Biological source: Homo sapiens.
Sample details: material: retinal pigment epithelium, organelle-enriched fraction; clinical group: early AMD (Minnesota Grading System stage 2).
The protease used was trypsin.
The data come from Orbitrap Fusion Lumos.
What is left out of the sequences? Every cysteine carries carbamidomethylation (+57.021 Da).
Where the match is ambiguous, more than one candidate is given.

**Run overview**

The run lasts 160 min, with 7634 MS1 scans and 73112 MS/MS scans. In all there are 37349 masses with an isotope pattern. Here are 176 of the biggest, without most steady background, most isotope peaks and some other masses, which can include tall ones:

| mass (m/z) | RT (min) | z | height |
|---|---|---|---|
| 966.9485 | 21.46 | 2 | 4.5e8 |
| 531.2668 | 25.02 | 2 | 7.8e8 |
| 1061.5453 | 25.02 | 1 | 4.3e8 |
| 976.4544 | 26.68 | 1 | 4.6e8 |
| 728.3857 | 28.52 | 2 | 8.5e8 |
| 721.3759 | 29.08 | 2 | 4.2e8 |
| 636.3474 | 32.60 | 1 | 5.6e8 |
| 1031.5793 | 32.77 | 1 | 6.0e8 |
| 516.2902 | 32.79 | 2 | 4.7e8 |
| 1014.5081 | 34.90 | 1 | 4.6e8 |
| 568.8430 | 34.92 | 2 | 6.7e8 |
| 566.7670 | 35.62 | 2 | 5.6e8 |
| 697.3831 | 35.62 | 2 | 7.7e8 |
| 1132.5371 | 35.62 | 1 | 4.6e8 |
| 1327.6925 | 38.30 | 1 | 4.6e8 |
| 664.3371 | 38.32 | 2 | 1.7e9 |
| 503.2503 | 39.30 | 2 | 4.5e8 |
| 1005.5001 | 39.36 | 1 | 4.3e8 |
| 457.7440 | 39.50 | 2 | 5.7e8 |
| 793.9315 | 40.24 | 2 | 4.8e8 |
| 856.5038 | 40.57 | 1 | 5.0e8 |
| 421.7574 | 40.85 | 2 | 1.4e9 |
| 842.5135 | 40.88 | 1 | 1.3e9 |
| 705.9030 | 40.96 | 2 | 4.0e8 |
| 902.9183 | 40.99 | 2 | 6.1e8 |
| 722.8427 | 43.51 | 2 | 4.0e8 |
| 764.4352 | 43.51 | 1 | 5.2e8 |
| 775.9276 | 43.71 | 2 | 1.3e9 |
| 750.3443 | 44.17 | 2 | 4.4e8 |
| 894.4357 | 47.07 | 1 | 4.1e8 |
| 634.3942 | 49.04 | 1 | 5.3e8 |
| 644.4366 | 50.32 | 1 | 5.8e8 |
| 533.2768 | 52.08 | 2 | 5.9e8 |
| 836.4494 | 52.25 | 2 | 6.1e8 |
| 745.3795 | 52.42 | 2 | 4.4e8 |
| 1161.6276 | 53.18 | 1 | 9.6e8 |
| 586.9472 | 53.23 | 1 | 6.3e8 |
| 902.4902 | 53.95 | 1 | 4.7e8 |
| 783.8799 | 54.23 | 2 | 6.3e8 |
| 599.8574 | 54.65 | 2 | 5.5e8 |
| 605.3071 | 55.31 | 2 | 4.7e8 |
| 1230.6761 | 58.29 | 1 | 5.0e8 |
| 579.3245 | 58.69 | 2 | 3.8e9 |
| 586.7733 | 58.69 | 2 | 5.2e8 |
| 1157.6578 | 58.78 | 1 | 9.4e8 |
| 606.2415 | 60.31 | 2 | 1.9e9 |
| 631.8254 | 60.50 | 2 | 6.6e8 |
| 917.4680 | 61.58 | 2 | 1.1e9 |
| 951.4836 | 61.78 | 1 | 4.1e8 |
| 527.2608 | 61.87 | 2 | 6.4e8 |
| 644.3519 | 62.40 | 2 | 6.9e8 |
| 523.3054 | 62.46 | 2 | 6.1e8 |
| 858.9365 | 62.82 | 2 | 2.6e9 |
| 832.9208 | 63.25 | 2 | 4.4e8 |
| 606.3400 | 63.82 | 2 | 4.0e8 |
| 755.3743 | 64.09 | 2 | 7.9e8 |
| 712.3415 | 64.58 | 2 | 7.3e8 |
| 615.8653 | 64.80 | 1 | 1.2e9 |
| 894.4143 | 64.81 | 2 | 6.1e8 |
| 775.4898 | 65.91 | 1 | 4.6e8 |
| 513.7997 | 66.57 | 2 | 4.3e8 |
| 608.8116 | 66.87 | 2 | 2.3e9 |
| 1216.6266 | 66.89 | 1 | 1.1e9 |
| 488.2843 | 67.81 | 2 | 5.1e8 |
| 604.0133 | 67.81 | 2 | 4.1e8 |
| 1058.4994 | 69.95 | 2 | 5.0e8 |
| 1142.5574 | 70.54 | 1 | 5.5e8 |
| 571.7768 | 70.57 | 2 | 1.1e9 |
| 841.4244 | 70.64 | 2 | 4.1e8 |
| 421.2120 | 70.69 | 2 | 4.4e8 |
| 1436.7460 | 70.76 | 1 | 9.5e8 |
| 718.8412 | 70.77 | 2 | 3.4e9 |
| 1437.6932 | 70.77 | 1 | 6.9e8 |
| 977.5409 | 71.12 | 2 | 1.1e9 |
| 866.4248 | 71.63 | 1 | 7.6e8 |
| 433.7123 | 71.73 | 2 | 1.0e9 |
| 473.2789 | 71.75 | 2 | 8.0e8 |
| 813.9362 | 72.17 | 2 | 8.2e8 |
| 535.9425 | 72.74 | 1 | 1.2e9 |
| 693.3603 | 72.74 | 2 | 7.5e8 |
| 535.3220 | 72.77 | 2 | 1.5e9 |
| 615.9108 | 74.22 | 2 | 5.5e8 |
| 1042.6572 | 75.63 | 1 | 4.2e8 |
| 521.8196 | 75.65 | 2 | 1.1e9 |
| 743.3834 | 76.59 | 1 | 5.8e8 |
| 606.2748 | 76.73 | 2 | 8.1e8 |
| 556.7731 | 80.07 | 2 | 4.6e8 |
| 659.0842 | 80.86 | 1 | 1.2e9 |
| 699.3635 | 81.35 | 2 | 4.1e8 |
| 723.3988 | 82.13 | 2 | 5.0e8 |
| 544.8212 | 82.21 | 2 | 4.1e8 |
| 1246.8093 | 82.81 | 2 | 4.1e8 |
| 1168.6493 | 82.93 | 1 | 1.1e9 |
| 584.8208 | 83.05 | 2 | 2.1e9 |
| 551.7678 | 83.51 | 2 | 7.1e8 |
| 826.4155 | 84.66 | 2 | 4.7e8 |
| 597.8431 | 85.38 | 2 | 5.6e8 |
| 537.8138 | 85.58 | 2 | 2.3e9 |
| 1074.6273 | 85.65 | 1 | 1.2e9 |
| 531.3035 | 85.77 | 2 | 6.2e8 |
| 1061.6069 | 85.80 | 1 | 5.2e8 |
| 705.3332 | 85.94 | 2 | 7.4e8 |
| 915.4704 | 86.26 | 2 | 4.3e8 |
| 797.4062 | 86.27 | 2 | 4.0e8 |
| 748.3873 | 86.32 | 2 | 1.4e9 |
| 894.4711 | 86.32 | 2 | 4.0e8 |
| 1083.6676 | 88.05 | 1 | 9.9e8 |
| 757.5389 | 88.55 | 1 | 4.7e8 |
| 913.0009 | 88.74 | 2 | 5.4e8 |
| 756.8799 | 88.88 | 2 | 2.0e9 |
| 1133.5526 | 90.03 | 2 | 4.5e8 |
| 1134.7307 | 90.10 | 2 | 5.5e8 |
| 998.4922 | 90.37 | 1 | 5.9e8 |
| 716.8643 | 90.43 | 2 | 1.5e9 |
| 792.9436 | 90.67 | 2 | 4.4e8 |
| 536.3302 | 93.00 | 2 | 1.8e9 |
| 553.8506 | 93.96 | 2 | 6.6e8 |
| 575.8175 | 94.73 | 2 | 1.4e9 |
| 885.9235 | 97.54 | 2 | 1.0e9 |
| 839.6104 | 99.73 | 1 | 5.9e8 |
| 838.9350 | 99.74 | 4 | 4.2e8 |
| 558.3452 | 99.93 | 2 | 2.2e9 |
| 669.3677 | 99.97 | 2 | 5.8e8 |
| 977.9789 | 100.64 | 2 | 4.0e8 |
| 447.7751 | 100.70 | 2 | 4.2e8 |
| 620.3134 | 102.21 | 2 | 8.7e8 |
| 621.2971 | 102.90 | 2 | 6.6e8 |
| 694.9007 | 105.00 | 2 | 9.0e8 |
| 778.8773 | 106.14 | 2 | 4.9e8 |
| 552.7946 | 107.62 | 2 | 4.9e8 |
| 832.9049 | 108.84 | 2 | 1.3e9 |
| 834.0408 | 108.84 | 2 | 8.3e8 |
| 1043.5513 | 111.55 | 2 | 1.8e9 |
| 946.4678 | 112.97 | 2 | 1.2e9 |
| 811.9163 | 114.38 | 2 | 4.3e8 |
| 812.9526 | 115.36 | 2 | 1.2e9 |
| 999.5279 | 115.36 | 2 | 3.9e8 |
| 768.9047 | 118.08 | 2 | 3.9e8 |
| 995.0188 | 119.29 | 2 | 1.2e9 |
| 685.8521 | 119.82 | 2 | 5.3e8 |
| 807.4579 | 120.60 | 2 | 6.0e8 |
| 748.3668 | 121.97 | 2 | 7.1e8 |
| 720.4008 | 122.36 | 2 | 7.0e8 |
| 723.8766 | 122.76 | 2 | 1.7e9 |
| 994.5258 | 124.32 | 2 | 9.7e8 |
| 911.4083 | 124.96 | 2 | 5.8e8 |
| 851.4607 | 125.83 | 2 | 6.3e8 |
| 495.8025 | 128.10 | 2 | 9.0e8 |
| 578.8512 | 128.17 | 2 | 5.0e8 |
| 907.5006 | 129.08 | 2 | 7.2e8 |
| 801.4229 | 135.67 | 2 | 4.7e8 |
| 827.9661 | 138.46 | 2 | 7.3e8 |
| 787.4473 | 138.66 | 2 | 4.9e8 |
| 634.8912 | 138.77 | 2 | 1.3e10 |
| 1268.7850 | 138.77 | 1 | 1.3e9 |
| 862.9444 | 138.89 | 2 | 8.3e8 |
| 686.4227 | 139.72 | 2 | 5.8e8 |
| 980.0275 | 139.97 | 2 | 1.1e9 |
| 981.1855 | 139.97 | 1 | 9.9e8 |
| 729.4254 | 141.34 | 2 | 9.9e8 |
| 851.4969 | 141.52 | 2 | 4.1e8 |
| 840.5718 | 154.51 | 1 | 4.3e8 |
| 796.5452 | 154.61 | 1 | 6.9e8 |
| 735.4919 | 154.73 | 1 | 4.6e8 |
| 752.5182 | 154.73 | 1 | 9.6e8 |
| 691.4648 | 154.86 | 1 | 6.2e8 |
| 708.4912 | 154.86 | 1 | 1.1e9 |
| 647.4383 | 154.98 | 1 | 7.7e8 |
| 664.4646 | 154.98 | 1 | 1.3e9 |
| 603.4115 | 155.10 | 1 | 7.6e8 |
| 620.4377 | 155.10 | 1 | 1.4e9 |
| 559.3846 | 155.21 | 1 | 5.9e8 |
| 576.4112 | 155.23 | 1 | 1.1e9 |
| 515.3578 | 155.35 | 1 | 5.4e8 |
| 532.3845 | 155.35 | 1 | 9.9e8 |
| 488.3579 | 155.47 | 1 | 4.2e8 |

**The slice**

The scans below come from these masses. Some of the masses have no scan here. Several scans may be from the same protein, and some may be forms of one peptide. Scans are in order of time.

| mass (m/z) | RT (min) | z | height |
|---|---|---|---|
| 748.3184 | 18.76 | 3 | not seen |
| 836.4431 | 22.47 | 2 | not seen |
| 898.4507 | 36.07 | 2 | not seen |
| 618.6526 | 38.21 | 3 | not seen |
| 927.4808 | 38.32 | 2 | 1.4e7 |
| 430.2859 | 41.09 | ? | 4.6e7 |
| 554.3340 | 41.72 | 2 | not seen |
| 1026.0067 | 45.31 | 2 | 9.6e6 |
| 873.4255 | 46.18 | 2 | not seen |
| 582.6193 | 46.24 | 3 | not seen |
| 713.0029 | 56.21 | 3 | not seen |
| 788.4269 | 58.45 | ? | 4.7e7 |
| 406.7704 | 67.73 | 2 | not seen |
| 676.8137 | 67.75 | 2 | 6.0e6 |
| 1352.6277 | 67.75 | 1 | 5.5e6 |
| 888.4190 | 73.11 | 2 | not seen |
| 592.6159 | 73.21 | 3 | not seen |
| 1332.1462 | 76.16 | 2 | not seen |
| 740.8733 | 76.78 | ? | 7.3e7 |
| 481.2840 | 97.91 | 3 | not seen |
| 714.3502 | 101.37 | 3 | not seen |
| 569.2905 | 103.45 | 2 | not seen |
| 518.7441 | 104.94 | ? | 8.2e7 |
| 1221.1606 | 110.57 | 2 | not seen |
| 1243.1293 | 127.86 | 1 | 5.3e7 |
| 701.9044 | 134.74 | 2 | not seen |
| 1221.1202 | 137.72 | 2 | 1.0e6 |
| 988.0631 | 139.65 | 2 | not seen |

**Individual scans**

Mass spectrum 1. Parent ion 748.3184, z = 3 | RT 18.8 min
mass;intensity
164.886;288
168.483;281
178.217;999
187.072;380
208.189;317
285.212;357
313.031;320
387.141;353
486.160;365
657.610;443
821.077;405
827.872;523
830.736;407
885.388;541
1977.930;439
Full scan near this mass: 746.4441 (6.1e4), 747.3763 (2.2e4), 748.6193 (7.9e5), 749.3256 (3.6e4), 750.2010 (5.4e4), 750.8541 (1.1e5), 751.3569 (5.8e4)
Sequences that fit: {"GESAEDKEHEEGRDSEEGPR": "tentative, 60%", "none of these": "tentative, 40%"}
Protein: Hepatoma-derived growth factor-related protein 2 (HDGFL2, Q7Z4V5), if the peptide is right
Fragment annotation:
b(2): 187.072
y(14)²⁺: 827.872
y(15)²⁺: 885.388

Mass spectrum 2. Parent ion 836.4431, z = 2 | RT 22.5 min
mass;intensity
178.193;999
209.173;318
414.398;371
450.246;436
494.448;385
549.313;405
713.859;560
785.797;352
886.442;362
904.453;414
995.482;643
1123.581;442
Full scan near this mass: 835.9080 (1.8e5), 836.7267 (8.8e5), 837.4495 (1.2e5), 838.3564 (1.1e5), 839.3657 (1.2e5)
Sequences that fit: {"LAQHVKPEEHEQVK": "good, 90%"}
Protein: Uveal autoantigen with coiled-coil domains and ankyrin repeats (UACA, Q9BZF9)
Fragment annotation:
b(4): 450.246
b(5): 549.313
b(12)²⁺: 713.859
y(8): 995.482
y(9): 1123.581

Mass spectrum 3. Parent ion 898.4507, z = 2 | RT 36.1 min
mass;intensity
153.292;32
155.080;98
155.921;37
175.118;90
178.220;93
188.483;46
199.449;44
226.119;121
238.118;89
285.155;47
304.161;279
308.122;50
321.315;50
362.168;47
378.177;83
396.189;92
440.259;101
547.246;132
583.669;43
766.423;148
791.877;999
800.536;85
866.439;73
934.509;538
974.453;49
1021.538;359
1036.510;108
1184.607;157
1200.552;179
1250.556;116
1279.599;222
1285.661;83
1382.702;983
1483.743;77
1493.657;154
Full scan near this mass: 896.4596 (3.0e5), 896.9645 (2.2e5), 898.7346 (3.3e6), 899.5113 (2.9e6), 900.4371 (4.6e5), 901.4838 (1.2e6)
Sequences that fit: {"GPASTPTYSPAPTQPAPR": "firm, 99%"}
Protein: Coiled-coil and C2 domain-containing protein 1A (CC2D1A, Q6P1N0)
Fragment annotation:
b(2): 155.080
y(1): 175.118
b(3): 226.119
int. PTY: 362.168
b(5)-H2O: 396.189
y(4): 440.259
y(7): 766.423
y(9): 934.509
y(10): 1021.538
y(11): 1184.607
y(12): 1285.661
y(13): 1382.702
y(14): 1483.743

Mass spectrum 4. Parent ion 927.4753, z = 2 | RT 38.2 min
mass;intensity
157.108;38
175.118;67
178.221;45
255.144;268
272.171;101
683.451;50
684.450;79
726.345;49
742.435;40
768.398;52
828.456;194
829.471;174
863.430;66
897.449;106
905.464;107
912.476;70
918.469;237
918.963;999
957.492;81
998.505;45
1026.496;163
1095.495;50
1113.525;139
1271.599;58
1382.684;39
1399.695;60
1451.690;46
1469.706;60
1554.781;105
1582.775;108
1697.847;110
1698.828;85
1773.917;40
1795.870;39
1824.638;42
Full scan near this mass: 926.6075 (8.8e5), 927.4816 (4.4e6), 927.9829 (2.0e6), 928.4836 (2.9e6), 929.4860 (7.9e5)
Sequences that fit: {"RGLGAGAGAGEESPATSLPR": "firm, 99%"}
Protein: Membrane-associated progesterone receptor component 2 (PGRMC2, O15173)
Fragment annotation:
y(1)-H2O: 157.108
y(1): 175.118
y(2)-NH3: 255.144
y(2): 272.171
b(17)-H2O²⁺: 726.345
b(10): 768.398
y(8): 828.456
b(11): 897.449
prec-H2O²⁺: 918.469
prec-NH3²⁺: 918.963
y(9): 957.492
a(12): 998.505
b(12): 1026.496
b(13): 1113.525
y(13): 1271.599
b(16): 1382.684
y(15): 1399.695
b(17)-H2O: 1451.690
b(17): 1469.706
a(18): 1554.781
b(18): 1582.775
y(19): 1697.847

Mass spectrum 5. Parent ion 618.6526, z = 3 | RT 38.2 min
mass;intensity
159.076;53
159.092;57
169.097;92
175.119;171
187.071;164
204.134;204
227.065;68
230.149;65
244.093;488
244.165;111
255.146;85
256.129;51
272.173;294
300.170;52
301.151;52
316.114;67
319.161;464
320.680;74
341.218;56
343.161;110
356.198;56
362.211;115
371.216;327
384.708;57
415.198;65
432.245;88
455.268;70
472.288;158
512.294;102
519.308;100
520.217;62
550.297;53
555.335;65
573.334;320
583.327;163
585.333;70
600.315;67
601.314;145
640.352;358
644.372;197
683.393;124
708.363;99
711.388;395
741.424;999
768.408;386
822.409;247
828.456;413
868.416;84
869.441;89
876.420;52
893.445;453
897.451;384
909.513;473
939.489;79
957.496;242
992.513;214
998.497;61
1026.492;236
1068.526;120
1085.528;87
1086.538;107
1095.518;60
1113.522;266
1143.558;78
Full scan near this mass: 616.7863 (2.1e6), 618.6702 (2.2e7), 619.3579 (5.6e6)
The same neutral mass as scan 4, at another charge and at about the same time. Shared peaks include that scan's b(10), b(11), b(12), b(13), y(1), y(2), y(8) and y(9).
Sequences that fit: {"RGLGAGAGAGEESPATSLPR": "firm, 99%"}
Protein: Membrane-associated progesterone receptor component 2 (PGRMC2, O15173)
Fragment annotation:
int. GE-CO: 159.076
int. PA: 169.097
y(1): 175.119
int. GE: 187.071
y(2)-NH3: 255.146
int. SPA: 256.129
y(2): 272.173
int. GEE: 316.114
b(8)²⁺: 320.680
b(9)²⁺: 356.198
y(7)-H2O²⁺: 362.211
y(7)²⁺: 371.216
b(10)²⁺: 384.708
b(5): 455.268
y(4): 472.288
b(6): 512.294
a(7): 555.335
y(5): 573.334
b(7): 583.327
b(8): 640.352
y(6): 644.372
a(9): 683.393
b(9): 711.388
y(7): 741.424
b(10): 768.408
y(8): 828.456
b(11): 897.451
y(9)-H2O: 939.489
y(9): 957.496
a(12): 998.497
b(12): 1026.492
y(10)-H2O: 1068.526
a(13): 1085.528
y(10): 1086.538
b(13)-H2O: 1095.518
b(13): 1113.522
y(11): 1143.558
Further peaks fit a co-eluting peptide: DQVANSAFVER/2 at m/z 618.30, with b(2) 244.093, b(3) 343.161, y(4) 550.297, y(6) 708.363, y(7) 822.409, y(8) 893.445, y(9) 992.513

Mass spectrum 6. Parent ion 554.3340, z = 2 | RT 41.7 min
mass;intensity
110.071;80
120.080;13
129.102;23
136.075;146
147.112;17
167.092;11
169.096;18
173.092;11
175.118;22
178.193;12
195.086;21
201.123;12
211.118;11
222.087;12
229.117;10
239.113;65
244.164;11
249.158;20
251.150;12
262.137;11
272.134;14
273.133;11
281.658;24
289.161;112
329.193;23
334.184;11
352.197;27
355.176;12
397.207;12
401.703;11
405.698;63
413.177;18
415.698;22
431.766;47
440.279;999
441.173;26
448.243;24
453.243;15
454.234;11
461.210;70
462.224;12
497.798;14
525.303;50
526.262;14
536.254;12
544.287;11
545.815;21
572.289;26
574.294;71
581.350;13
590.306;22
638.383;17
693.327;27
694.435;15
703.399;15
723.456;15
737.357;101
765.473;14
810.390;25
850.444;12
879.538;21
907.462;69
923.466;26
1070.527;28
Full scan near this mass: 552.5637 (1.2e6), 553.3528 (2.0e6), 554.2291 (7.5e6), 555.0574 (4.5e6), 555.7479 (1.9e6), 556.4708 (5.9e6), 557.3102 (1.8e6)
Sequences that fit: {"LDPALIRPGR": "speculative, 30%", "LDPALLRPGR": "speculative, 30%", "IDPAILRPGR": "speculative, 30%", "IDPALLRPGR": "speculative, 10%"}
The I/L forms fit the peaks equally well.
Protein: Transitional endoplasmic reticulum ATPase (VCP, P55072) (or a close relative)
Fragment annotation for the first candidate:
int. PA: 169.096
y(1): 175.118
a(2): 201.123
b(2): 229.117
y(3): 329.193
b(4): 397.207
y(8)-NH3²⁺: 431.766
y(8)²⁺: 440.279
y(9)²⁺: 497.798
prec-NH3²⁺: 545.815
y(5)-NH3: 581.350
y(6)-NH3: 694.435
y(7)-NH3: 765.473
y(8): 879.538

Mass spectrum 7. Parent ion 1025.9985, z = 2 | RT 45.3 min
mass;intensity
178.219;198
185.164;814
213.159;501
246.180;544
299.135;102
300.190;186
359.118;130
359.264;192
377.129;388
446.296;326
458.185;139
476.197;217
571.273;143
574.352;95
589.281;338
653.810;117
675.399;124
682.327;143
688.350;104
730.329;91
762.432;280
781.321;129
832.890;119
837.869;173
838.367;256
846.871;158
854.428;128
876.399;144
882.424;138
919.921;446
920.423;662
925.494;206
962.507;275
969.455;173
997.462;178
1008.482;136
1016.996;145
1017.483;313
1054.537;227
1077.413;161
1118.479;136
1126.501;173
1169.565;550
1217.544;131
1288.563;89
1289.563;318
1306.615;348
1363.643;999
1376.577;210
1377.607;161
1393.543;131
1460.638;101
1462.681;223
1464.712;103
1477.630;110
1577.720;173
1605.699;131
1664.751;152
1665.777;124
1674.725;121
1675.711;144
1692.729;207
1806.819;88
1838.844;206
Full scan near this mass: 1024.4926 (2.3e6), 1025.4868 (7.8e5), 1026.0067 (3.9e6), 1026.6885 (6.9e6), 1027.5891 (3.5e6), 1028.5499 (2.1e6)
Sequences that fit: {"IVSSSDVGHDEYSTQSLVK": "firm, 99%"}
Protein: Spectrin beta chain, non-erythrocytic 1 (SPTBN1, Q01082)
Fragment annotation:
a(2): 185.164
b(2): 213.159
y(2): 246.180
b(3): 300.190
y(3): 359.264
int. SSSD: 377.129
y(4): 446.296
b(6)-H2O: 571.273
y(5): 574.352
b(6): 589.281
y(11)²⁺: 653.810
y(6): 675.399
y(12)²⁺: 682.327
b(7): 688.350
y(7): 762.432
y(15)²⁺: 832.890
b(16)-H2O²⁺: 837.869
b(16)-H2O²⁺ isotope: 838.367
b(16)²⁺: 846.871
a(9): 854.428
y(16)²⁺: 876.399
b(9): 882.424
y(17)²⁺: 919.921
y(17)²⁺ isotope: 920.423
y(8): 925.494
y(18)²⁺: 969.455
b(10): 997.462
prec-H2O²⁺: 1016.996
prec-NH3²⁺: 1017.483
y(9): 1054.537
b(11): 1126.501
y(10): 1169.565
b(12): 1289.563
y(11): 1306.615
y(12): 1363.643
b(13): 1376.577
b(14): 1477.630
y(14): 1577.720
b(15): 1605.699
y(15): 1664.751
b(16)-H2O: 1674.725
b(16)-NH3: 1675.711
b(16): 1692.729
y(17): 1838.844

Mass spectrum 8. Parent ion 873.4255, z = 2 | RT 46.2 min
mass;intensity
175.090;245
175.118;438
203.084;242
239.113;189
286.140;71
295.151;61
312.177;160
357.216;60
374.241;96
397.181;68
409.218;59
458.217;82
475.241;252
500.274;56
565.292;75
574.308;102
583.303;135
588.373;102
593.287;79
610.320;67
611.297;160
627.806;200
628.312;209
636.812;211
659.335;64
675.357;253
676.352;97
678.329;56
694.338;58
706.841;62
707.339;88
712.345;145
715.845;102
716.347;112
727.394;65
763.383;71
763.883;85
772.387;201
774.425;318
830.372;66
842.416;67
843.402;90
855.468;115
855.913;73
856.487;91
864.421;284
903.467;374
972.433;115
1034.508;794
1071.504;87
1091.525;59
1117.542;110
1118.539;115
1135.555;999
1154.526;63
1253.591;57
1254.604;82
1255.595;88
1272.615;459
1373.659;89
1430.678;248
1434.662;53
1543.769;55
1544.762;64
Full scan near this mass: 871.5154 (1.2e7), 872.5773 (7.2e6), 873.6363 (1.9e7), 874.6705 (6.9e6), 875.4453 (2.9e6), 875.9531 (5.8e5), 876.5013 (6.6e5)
Sequences that fit: {"AMLGTHTMEVTVYHR": "firm, 99%"}
Protein: Melanocyte protein PMEL (PMEL, P40967)
Fragment annotation:
a(2): 175.090
y(1): 175.118
b(2): 203.084
int. TH: 239.113
y(2)-NH3: 295.151
y(2): 312.177
int. GTHT: 397.181
int. LGTH: 409.218
y(3)-NH3: 458.217
y(3): 475.241
y(4): 574.308
a(6): 583.303
b(6)-H2O: 593.287
b(6): 611.297
y(10)-H2O²⁺: 627.806
y(10)-H2O²⁺ isotope: 628.312
y(10)²⁺: 636.812
y(5): 675.357
y(11)-H2O²⁺: 678.329
b(7)-H2O: 694.338
y(12)-H2O²⁺: 706.841
y(12)-NH3²⁺: 707.339
b(7): 712.345
y(12)²⁺: 715.845
y(12)²⁺ isotope: 716.347
y(13)-H2O²⁺: 763.383
y(13)-H2O²⁺ isotope: 763.883
y(13)²⁺: 772.387
y(6): 774.425
prec-H2O²⁺: 864.421
y(7): 903.467
b(9): 972.433
y(8): 1034.508
b(10): 1071.504
y(9)-H2O: 1117.542
y(9)-NH3: 1118.539
y(9): 1135.555
b(11)-H2O: 1154.526
b(12)-H2O: 1253.591
y(10)-H2O: 1254.604
y(10)-NH3: 1255.595
y(10): 1272.615
y(11): 1373.659
y(12): 1430.678
b(13): 1434.662
y(13): 1543.769
y(13) isotope: 1544.762

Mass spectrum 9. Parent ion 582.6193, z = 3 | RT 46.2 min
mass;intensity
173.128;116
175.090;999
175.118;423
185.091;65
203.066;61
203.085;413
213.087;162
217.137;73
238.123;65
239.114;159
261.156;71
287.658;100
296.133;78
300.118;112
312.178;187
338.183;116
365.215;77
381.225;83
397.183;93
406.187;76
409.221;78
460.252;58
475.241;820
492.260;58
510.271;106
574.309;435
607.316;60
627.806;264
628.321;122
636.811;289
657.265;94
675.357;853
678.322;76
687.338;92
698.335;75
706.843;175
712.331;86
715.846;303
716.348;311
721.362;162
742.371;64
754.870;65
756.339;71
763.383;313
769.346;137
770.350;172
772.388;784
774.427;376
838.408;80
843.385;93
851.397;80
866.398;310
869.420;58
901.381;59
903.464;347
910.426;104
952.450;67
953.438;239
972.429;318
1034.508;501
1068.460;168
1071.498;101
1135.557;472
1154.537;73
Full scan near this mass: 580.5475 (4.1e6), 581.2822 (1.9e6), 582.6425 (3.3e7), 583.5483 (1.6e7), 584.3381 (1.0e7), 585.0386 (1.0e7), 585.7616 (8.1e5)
The same neutral mass as scan 8, at another charge and at about the same time. Shared peaks include that scan's y(5), y(6), y(7), y(8), y(9), y(10)²⁺, y(12)²⁺ and y(13)²⁺.
Sequences that fit: {"AMLGTHTMEVTVYHR": "firm, 99%"}
Protein: Melanocyte protein PMEL (PMEL, P40967)
Fragment annotation:
a(2): 175.090
y(1): 175.118
b(2): 203.085
y(3)²⁺: 238.123
int. TH: 239.114
y(4)²⁺: 287.658
int. GTH: 296.133
y(2): 312.178
y(5)²⁺: 338.183
int. GTHT: 397.183
int. LGTH: 409.221
y(3): 475.241
y(4): 574.309
y(10)-H2O²⁺: 627.806
y(10)²⁺: 636.811
y(5): 675.357
y(11)²⁺: 687.338
y(12)-H2O²⁺: 706.843
y(12)²⁺: 715.846
y(12)²⁺ isotope: 716.348
y(13)-H2O²⁺: 763.383
y(13)²⁺: 772.388
y(6): 774.427
b(8): 843.385
y(7): 903.464
b(9): 972.429
y(8): 1034.508
b(10): 1071.498
y(9): 1135.557
b(11)-H2O: 1154.537

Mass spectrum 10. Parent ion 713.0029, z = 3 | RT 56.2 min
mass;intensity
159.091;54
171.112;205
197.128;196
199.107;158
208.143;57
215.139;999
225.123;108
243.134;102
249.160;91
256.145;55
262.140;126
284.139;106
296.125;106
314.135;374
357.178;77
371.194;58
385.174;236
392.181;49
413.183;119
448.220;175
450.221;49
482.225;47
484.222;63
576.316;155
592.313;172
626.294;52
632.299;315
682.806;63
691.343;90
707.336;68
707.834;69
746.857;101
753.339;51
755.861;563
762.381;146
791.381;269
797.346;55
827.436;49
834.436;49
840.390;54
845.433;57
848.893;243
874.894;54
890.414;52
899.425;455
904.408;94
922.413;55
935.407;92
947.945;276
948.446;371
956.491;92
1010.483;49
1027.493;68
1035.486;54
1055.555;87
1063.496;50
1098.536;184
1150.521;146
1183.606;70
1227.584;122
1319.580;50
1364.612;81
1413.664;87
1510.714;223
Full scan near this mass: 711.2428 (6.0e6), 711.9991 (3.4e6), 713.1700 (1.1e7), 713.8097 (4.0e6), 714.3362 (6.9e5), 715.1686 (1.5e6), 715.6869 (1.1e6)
Sequences that fit: {"EIPTDAPWEAQHADKWDK": "firm, 99%"}
Protein: Amine oxidase [flavin-containing] A (MAOA, P21397)
Fragment annotation:
imm. W: 159.091
int. PT-CO: 171.112
int. PT: 199.107
a(2): 215.139
b(2)-H2O: 225.123
b(2): 243.134
int. PW-CO: 256.145
y(2): 262.140
int. PW: 284.139
int. PTD-H2O: 296.125
int. PTD: 314.135
int. PTDA: 385.174
int. PWE: 413.183
y(3): 448.220
y(7)²⁺: 450.221
int. PTDAP: 482.225
int. APWE: 484.222
y(4): 576.316
y(16)³⁺: 632.299
y(5): 691.343
y(11)²⁺: 707.336
y(11)²⁺ isotope: 707.834
y(12)-H2O²⁺: 746.857
y(12)²⁺: 755.861
y(6): 762.381
y(13)²⁺: 791.381
y(14)-NH3²⁺: 840.390
y(14)²⁺: 848.893
y(15)-H2O²⁺: 890.414
y(16)²⁺: 947.945
y(16)²⁺ isotope: 948.446
y(8)-NH3: 1010.483
y(8): 1027.493
y(9): 1098.536
y(10): 1227.584
y(11): 1413.664
y(12): 1510.714

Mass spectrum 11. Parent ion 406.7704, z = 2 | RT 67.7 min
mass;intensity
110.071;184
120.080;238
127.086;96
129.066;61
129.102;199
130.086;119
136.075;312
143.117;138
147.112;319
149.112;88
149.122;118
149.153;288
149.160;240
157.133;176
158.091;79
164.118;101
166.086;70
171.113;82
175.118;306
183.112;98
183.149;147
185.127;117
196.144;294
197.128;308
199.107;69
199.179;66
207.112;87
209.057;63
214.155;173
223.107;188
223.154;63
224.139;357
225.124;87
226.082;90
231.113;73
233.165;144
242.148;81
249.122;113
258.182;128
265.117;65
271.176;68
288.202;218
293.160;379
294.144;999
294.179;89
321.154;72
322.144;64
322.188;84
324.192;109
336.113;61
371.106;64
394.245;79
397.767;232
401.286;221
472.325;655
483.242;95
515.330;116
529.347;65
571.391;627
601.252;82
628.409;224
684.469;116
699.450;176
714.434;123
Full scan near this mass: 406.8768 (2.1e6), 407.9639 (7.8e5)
Sequences that fit: {"QLVALLR": "tentative, 50%", "QLVALIR": "tentative, 50%"}
The I/L forms fit the peaks equally well.
Protein: Epsin-1 (EPN1, Q9Y6I3) (or a close relative)
Fragment annotation for the first candidate:
y(1)-NH3: 158.091
y(1): 175.118
a(2): 214.155
b(2)-H2O: 224.139
b(2)-NH3: 225.124
b(2): 242.148
y(2)-NH3: 271.176
y(2): 288.202
b(3)-NH3: 324.192
b(4)-H2O: 394.245
prec-H2O²⁺: 397.767
y(3): 401.286
y(4): 472.325
y(5): 571.391
y(6): 684.469

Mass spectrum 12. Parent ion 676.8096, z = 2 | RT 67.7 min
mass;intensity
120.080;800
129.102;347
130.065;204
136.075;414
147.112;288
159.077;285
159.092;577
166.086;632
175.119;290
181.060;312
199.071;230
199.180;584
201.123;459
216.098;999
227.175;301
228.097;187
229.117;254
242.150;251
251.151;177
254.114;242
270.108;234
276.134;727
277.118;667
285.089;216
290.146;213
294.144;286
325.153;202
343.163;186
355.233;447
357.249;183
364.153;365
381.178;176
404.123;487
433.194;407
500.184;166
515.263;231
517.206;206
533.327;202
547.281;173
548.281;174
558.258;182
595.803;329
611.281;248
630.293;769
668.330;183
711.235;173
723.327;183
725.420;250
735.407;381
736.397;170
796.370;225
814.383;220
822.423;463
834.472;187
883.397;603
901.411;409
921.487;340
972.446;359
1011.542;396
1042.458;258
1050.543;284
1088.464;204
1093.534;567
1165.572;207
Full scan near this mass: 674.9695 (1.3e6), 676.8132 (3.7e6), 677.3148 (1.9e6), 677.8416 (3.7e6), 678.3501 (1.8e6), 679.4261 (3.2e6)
Sequences that fit: {"LLQCDPSSASQF": "firm, 99%"}
Protein: Hippocalcin-like protein 1 (HPCAL1, P37235) (or a close relative)
Fragment annotation:
imm. F: 120.080
y(1): 166.086
a(2): 199.180
b(2): 227.175
y(2)-H2O: 276.134
y(2)-NH3: 277.118
y(2): 294.144
int. PSSA: 343.163
b(3): 355.233
y(3)-NH3: 364.153
y(3): 381.178
int. QCD: 404.123
b(4): 515.263
int. LQCD: 517.206
b(5): 630.293
y(7): 723.327
b(7)-H2O: 796.370
b(7): 814.383
b(8)-H2O: 883.397
b(8): 901.411
b(9): 972.446
b(10)-NH3: 1042.458

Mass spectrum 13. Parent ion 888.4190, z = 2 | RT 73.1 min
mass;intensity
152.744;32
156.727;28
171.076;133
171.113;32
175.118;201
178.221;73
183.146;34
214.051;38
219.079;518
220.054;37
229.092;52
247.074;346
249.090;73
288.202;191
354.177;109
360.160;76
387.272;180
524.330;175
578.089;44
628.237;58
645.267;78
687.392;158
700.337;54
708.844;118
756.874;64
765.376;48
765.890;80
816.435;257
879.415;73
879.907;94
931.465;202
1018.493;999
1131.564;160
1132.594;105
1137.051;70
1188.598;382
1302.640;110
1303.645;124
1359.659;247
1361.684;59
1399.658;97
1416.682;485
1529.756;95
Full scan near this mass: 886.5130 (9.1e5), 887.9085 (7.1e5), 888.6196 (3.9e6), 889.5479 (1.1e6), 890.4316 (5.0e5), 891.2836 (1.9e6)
Sequences that fit: {"DMLGGNGISDEYHVIR": "firm, 99%"}
Protein: Glutaryl-CoA dehydrogenase, mitochondrial (GCDH, Q92947)
Fragment annotation:
int. LG: 171.113
y(1): 175.118
a(2): 219.079
int. GGN: 229.092
b(2): 247.074
y(2): 288.202
b(3): 360.160
y(3): 387.272
y(4): 524.330
b(7)-NH3: 628.237
b(7): 645.267
y(5): 687.392
y(13)-NH3²⁺: 700.337
y(13)²⁺: 708.844
y(14)-NH3²⁺: 756.874
y(6): 816.435
prec-H2O²⁺: 879.415
prec-NH3²⁺: 879.907
y(7): 931.465
y(8): 1018.493
y(10): 1188.598
y(11): 1302.640
y(11) isotope: 1303.645
y(12): 1359.659
y(13)-NH3: 1399.658
y(13): 1416.682
y(14): 1529.756

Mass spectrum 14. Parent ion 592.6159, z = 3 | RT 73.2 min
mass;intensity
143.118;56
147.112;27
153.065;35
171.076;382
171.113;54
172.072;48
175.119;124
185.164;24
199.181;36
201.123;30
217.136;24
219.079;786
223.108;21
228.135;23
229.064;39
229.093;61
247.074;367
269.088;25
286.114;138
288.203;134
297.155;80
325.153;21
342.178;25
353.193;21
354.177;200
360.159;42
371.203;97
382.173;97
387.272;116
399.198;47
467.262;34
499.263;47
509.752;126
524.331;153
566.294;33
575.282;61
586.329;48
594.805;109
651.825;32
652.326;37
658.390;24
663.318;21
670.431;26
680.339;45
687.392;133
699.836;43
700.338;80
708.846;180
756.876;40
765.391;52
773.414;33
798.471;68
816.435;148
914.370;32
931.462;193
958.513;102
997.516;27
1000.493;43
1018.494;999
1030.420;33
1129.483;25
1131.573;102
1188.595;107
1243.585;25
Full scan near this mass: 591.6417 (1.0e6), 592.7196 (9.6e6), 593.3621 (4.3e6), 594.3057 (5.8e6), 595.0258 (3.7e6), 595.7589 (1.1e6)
The same neutral mass as scan 13, in a different charge state and at about the same time. Shared peaks include that scan's y(3), y(4), y(5), y(6), y(7), y(8), y(10) and y(13)²⁺.
Sequences that fit: {"DMLGGNGISDEYHVIR": "firm, 99%"}
Protein: Glutaryl-CoA dehydrogenase, mitochondrial (GCDH, Q92947)
Fragment annotation:
int. LG-CO: 143.118
int. LG: 171.113
int. GN: 172.072
y(1): 175.119
int. IS: 201.123
a(2): 219.079
int. LGG: 228.135
b(2)-H2O: 229.064
int. GGN: 229.093
b(2): 247.074
int. GGNG: 286.114
y(2): 288.203
int. LGGN: 342.178
b(3): 360.159
y(3): 387.272
y(8)²⁺: 509.752
y(4): 524.331
y(9)²⁺: 566.294
y(10)²⁺: 594.805
y(11)²⁺: 651.825
y(11)²⁺ isotope: 652.326
y(12)²⁺: 680.339
y(5): 687.392
y(13)-H2O²⁺: 699.836
y(13)-NH3²⁺: 700.338
y(13)²⁺: 708.846
y(14)-NH3²⁺: 756.876
y(14)²⁺: 765.391
y(6): 816.435
y(7): 931.462
y(8)-H2O: 1000.493
y(8): 1018.494
y(9): 1131.573
y(10): 1188.595

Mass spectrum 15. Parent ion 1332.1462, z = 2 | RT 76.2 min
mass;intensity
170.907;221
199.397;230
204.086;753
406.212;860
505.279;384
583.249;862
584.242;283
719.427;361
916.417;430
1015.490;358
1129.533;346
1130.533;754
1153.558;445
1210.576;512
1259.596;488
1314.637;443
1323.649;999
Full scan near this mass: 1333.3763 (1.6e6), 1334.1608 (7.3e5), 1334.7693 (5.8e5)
Sequences that fit: {"KDDSHPVHVDNCILNAETLVCVK": "good, 90%"}
Protein: Prolyl 3-hydroxylase 1 (P3H1, Q32P28)
Fragment annotation:
y(3): 406.212
y(4): 505.279
b(5): 583.249
b(8): 916.417
b(9): 1015.490
b(20)²⁺: 1129.533
b(10): 1130.533
y(21)²⁺: 1210.576
y(22)-NH3²⁺: 1259.596
prec-NH3²⁺: 1323.649

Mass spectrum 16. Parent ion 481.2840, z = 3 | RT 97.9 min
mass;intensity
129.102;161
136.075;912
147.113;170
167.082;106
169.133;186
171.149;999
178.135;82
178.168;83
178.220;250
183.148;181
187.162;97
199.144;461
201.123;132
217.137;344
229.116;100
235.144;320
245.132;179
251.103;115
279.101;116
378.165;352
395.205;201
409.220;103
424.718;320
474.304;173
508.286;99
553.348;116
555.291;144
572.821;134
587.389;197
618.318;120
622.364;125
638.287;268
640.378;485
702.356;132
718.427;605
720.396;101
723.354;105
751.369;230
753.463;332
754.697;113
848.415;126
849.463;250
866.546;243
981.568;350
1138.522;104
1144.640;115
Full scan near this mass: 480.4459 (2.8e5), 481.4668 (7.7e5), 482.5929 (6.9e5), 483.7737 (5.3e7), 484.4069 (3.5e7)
Sequences that fit: {"VVVYDLLSGHIVK": "firm, 99%"}
Protein: DDB1- and CUL4-associated factor 11 (DCAF11, Q8TEB1)
Fragment annotation:
y(1)-H2O: 129.102
imm. Y: 136.075
y(1): 147.113
a(2): 171.149
b(2): 199.144
int. LS: 201.123
int. VYD: 378.165
int. LSGH: 395.205
y(5): 553.348
y(10)²⁺: 572.821
y(11)²⁺: 622.364
y(6): 640.378
y(7): 753.463
y(8): 866.546
y(9): 981.568
y(10): 1144.640

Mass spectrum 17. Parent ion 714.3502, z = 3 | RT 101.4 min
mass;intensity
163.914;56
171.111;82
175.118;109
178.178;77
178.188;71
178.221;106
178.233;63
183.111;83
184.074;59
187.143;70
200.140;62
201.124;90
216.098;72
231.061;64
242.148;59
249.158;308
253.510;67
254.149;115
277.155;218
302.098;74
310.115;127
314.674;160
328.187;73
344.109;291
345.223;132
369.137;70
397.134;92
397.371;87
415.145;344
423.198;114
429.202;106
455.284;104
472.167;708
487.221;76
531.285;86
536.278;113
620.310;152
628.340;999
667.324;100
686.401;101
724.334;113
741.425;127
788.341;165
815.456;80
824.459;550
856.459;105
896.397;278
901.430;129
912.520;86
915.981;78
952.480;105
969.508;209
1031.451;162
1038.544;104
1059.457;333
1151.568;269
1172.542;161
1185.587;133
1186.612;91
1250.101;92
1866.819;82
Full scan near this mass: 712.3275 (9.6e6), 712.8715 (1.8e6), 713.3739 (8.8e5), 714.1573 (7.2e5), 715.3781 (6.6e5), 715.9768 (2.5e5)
Sequences that fit: {"DGHLLMDGGYINNLPADVAR": "firm, 99%"}
Protein: Patatin-like phospholipase domain-containing protein 7 (PNPLA7, Q6ZV29)
Fragment annotation:
y(1): 175.118
b(3): 310.115
y(6)²⁺: 314.674
y(3): 345.223
b(4): 423.198
y(5): 531.285
b(5): 536.278
y(6): 628.340
b(6): 667.324
y(7): 741.425
b(9): 896.397
y(9)-NH3: 952.480
y(9): 969.508
b(10): 1059.457
b(11): 1172.542

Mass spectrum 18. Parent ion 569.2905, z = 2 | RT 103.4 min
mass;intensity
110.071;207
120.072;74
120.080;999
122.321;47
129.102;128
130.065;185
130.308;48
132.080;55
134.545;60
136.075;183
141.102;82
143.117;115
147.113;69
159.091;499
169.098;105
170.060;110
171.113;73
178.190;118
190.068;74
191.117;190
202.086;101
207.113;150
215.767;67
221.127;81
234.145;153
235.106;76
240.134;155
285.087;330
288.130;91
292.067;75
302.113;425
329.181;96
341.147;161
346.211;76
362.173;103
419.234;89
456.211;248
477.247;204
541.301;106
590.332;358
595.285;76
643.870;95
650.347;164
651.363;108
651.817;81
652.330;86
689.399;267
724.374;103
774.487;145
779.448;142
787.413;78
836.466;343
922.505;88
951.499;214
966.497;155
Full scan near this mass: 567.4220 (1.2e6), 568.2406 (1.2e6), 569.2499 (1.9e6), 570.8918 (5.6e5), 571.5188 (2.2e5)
Sequences that fit: {"WDFVIMQAK": "firm, 99%"}
Protein: Regulator of G-protein signaling 9 (RGS9, O75916)
Fragment annotation:
imm. F: 120.080
y(1)-H2O: 129.102
y(1): 147.113
imm. W: 159.091
b(2): 302.113
y(3)-NH3: 329.181
y(3): 346.211
int. DFV: 362.173
y(4): 477.247
y(5): 590.332
y(6): 689.399
y(7): 836.466
y(8): 951.499

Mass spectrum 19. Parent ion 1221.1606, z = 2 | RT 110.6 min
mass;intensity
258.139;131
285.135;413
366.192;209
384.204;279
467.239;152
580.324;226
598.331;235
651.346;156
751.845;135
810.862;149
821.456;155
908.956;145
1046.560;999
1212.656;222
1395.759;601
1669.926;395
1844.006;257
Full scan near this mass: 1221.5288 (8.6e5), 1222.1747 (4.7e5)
Sequences that fit: {"HFVTISSPLATQIPQAVGAAYAAK": "good, 90%"}
Protein: 2-oxoisovalerate dehydrogenase subunit alpha, mitochondrial (BCKDHA, P12694)
Fragment annotation:
b(2): 285.135
b(3)-H2O: 366.192
b(3): 384.204
b(4)-H2O: 467.239
y(12)²⁺: 580.324
b(5): 598.331
y(7): 651.346
y(9): 821.456
y(11): 1046.560
prec-NH3²⁺: 1212.656
b(13): 1395.759
y(17): 1669.926
y(19): 1844.006

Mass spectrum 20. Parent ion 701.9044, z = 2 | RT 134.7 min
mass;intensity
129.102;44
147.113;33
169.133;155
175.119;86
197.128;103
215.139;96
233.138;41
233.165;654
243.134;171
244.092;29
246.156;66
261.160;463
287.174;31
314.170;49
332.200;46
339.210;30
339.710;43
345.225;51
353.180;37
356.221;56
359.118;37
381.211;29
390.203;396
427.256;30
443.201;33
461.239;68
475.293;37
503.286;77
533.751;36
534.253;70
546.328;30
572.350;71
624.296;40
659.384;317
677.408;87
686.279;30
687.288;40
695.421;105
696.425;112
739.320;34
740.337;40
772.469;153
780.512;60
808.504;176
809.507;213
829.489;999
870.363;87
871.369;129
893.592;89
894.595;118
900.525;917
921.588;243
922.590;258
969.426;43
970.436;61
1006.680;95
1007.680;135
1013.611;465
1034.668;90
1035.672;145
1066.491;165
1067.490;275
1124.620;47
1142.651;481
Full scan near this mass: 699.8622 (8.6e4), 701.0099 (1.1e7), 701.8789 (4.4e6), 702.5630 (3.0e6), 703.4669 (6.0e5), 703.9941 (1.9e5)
Sequences that fit: {"FLELAGLSNLVAR": "firm, 99%"}
Protein: Lysosomal cobalamin transporter ABCD4 (ABCD4, O14678)
Fragment annotation:
y(1): 175.119
int. LE-CO: 215.139
a(2): 233.165
int. LE: 243.134
y(2): 246.156
b(2): 261.160
int. ELA: 314.170
y(3): 345.225
int. LEL: 356.221
b(3): 390.203
int. LELA: 427.256
a(4): 475.293
b(4): 503.286
y(5): 572.350
y(6): 659.384
y(7): 772.469
y(8): 829.489
y(9): 900.525
y(10): 1013.611
y(11): 1142.651
Further peaks fit a co-eluting peptide: RPILQSLLLPVMDQDYAK/3 at m/z 700.72, with y(1) 147.113, y(3) 381.211, y(5) 624.296, b(6) 695.421, b(7) 808.504, y(7) 870.363, b(8) 921.588, b(9) 1034.668, y(9) 1066.491

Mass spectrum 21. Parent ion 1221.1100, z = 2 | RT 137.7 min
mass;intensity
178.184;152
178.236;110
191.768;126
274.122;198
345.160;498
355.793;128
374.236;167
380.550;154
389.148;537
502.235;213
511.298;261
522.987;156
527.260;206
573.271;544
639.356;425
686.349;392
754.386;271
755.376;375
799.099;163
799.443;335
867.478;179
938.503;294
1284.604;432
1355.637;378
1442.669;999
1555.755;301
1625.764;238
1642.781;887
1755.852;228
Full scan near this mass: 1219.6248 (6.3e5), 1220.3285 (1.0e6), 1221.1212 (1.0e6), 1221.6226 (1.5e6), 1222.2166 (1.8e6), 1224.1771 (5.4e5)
Sequences that fit: {"ALCLDLLSLSAACDALDQHNLK": "firm, 99%"}
Protein: Dystrophin (DMD, P11532)
Fragment annotation:
int. LC: 274.122
b(3): 345.160
y(3): 374.236
int. CLD: 389.148
int. LCLD: 502.235
y(4): 511.298
b(5): 573.271
y(5): 639.356
b(6): 686.349
y(6): 754.386
b(7): 799.443
y(7): 867.478
y(8): 938.503
y(11): 1284.604
y(12): 1355.637
y(13): 1442.669
y(14): 1555.755
y(15)-NH3: 1625.764
y(15): 1642.781
y(16): 1755.852

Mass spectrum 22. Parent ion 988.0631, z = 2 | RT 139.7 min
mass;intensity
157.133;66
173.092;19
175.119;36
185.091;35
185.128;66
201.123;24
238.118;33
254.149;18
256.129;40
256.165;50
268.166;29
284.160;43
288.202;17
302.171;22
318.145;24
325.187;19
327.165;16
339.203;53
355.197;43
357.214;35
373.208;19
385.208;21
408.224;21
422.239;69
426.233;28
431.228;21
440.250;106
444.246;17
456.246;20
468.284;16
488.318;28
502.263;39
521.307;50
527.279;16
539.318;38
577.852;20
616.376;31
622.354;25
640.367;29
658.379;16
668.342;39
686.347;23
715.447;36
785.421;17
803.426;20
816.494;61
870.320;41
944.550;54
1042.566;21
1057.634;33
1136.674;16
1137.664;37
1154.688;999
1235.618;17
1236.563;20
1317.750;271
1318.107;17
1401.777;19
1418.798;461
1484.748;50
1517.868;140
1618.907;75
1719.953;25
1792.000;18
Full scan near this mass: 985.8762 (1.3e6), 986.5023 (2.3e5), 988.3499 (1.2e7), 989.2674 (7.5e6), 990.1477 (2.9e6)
Sequences that fit: {"AIATTVTYPLQTVQSILR": "firm, 99%"}
Protein: Peroxisomal membrane protein PMP34 (SLC25A17, O43808)
Fragment annotation:
a(2): 157.133
int. AT: 173.092
y(1): 175.119
b(2): 185.128
int. TV: 201.123
b(3): 256.165
int. TTV-H2O: 284.160
y(2): 288.202
int. TTV: 302.171
b(4)-H2O: 339.203
b(4): 357.214
int. ATTV: 373.208
b(5)-H2O: 440.250
y(4): 488.318
int. YPLQ: 502.263
b(6)-H2O: 539.318
y(10)²⁺: 577.852
y(5): 616.376
b(7)-H2O: 640.367
b(7): 658.379
y(6): 715.447
b(8)-H2O: 803.426
y(7): 816.494
y(8): 944.550
y(9): 1057.634
y(10)-H2O: 1136.674
y(10)-NH3: 1137.664
y(10): 1154.688
y(11): 1317.750
y(12)-NH3: 1401.777
y(12): 1418.798
y(13): 1517.868
y(14): 1618.907
y(15): 1719.953

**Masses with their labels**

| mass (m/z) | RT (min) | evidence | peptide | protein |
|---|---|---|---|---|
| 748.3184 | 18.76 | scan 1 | GESAEDKEHEEGRDSEEGPR (uncertain) | HDGFL2, if the peptide is right |
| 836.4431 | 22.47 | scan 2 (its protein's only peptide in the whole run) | LAQHVKPEEHEQVK | UACA (rests on one peptide) |
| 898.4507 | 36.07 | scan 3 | GPASTPTYSPAPTQPAPR | CC2D1A |
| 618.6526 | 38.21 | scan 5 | RGLGAGAGAGEESPATSLPR | PGRMC2 |
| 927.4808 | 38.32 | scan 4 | RGLGAGAGAGEESPATSLPR | PGRMC2 |
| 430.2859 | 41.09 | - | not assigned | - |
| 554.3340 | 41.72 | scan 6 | LDPALIRPGR (I or L uncertain) | VCP (or a close relative) |
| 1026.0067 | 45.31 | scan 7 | IVSSSDVGHDEYSTQSLVK | SPTBN1 |
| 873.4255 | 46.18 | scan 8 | AMLGTHTMEVTVYHR | PMEL |
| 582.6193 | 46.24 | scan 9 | AMLGTHTMEVTVYHR | PMEL |
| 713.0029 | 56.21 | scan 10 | EIPTDAPWEAQHADKWDK | MAOA |
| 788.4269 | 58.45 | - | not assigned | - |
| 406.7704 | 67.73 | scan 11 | QLVALLR (I or L uncertain) | EPN1 (or a close relative) |
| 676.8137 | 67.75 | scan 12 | LLQCDPSSASQF | HPCAL1 (or a close relative) |
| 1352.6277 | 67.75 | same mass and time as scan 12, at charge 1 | LLQCDPSSASQF | HPCAL1 (or a close relative) |
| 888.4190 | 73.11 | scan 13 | DMLGGNGISDEYHVIR | GCDH |
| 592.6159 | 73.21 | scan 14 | DMLGGNGISDEYHVIR | GCDH |
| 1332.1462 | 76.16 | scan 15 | KDDSHPVHVDNCILNAETLVCVK | P3H1 |
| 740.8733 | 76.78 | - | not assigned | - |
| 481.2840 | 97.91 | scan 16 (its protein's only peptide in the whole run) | VVVYDLLSGHIVK | DCAF11 (rests on one peptide) |
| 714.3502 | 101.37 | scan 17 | DGHLLMDGGYINNLPADVAR | PNPLA7 |
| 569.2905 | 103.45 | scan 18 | WDFVIMQAK | RGS9 |
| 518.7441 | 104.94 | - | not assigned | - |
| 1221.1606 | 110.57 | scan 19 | HFVTISSPLATQIPQAVGAAYAAK | BCKDHA |
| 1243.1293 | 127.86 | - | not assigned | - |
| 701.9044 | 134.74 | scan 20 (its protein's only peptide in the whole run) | FLELAGLSNLVAR | ABCD4 (rests on one peptide) |
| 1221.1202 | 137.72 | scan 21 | ALCLDLLSLSAACDALDQHNLK | DMD |
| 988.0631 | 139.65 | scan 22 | AIATTVTYPLQTVQSILR | SLC25A17 |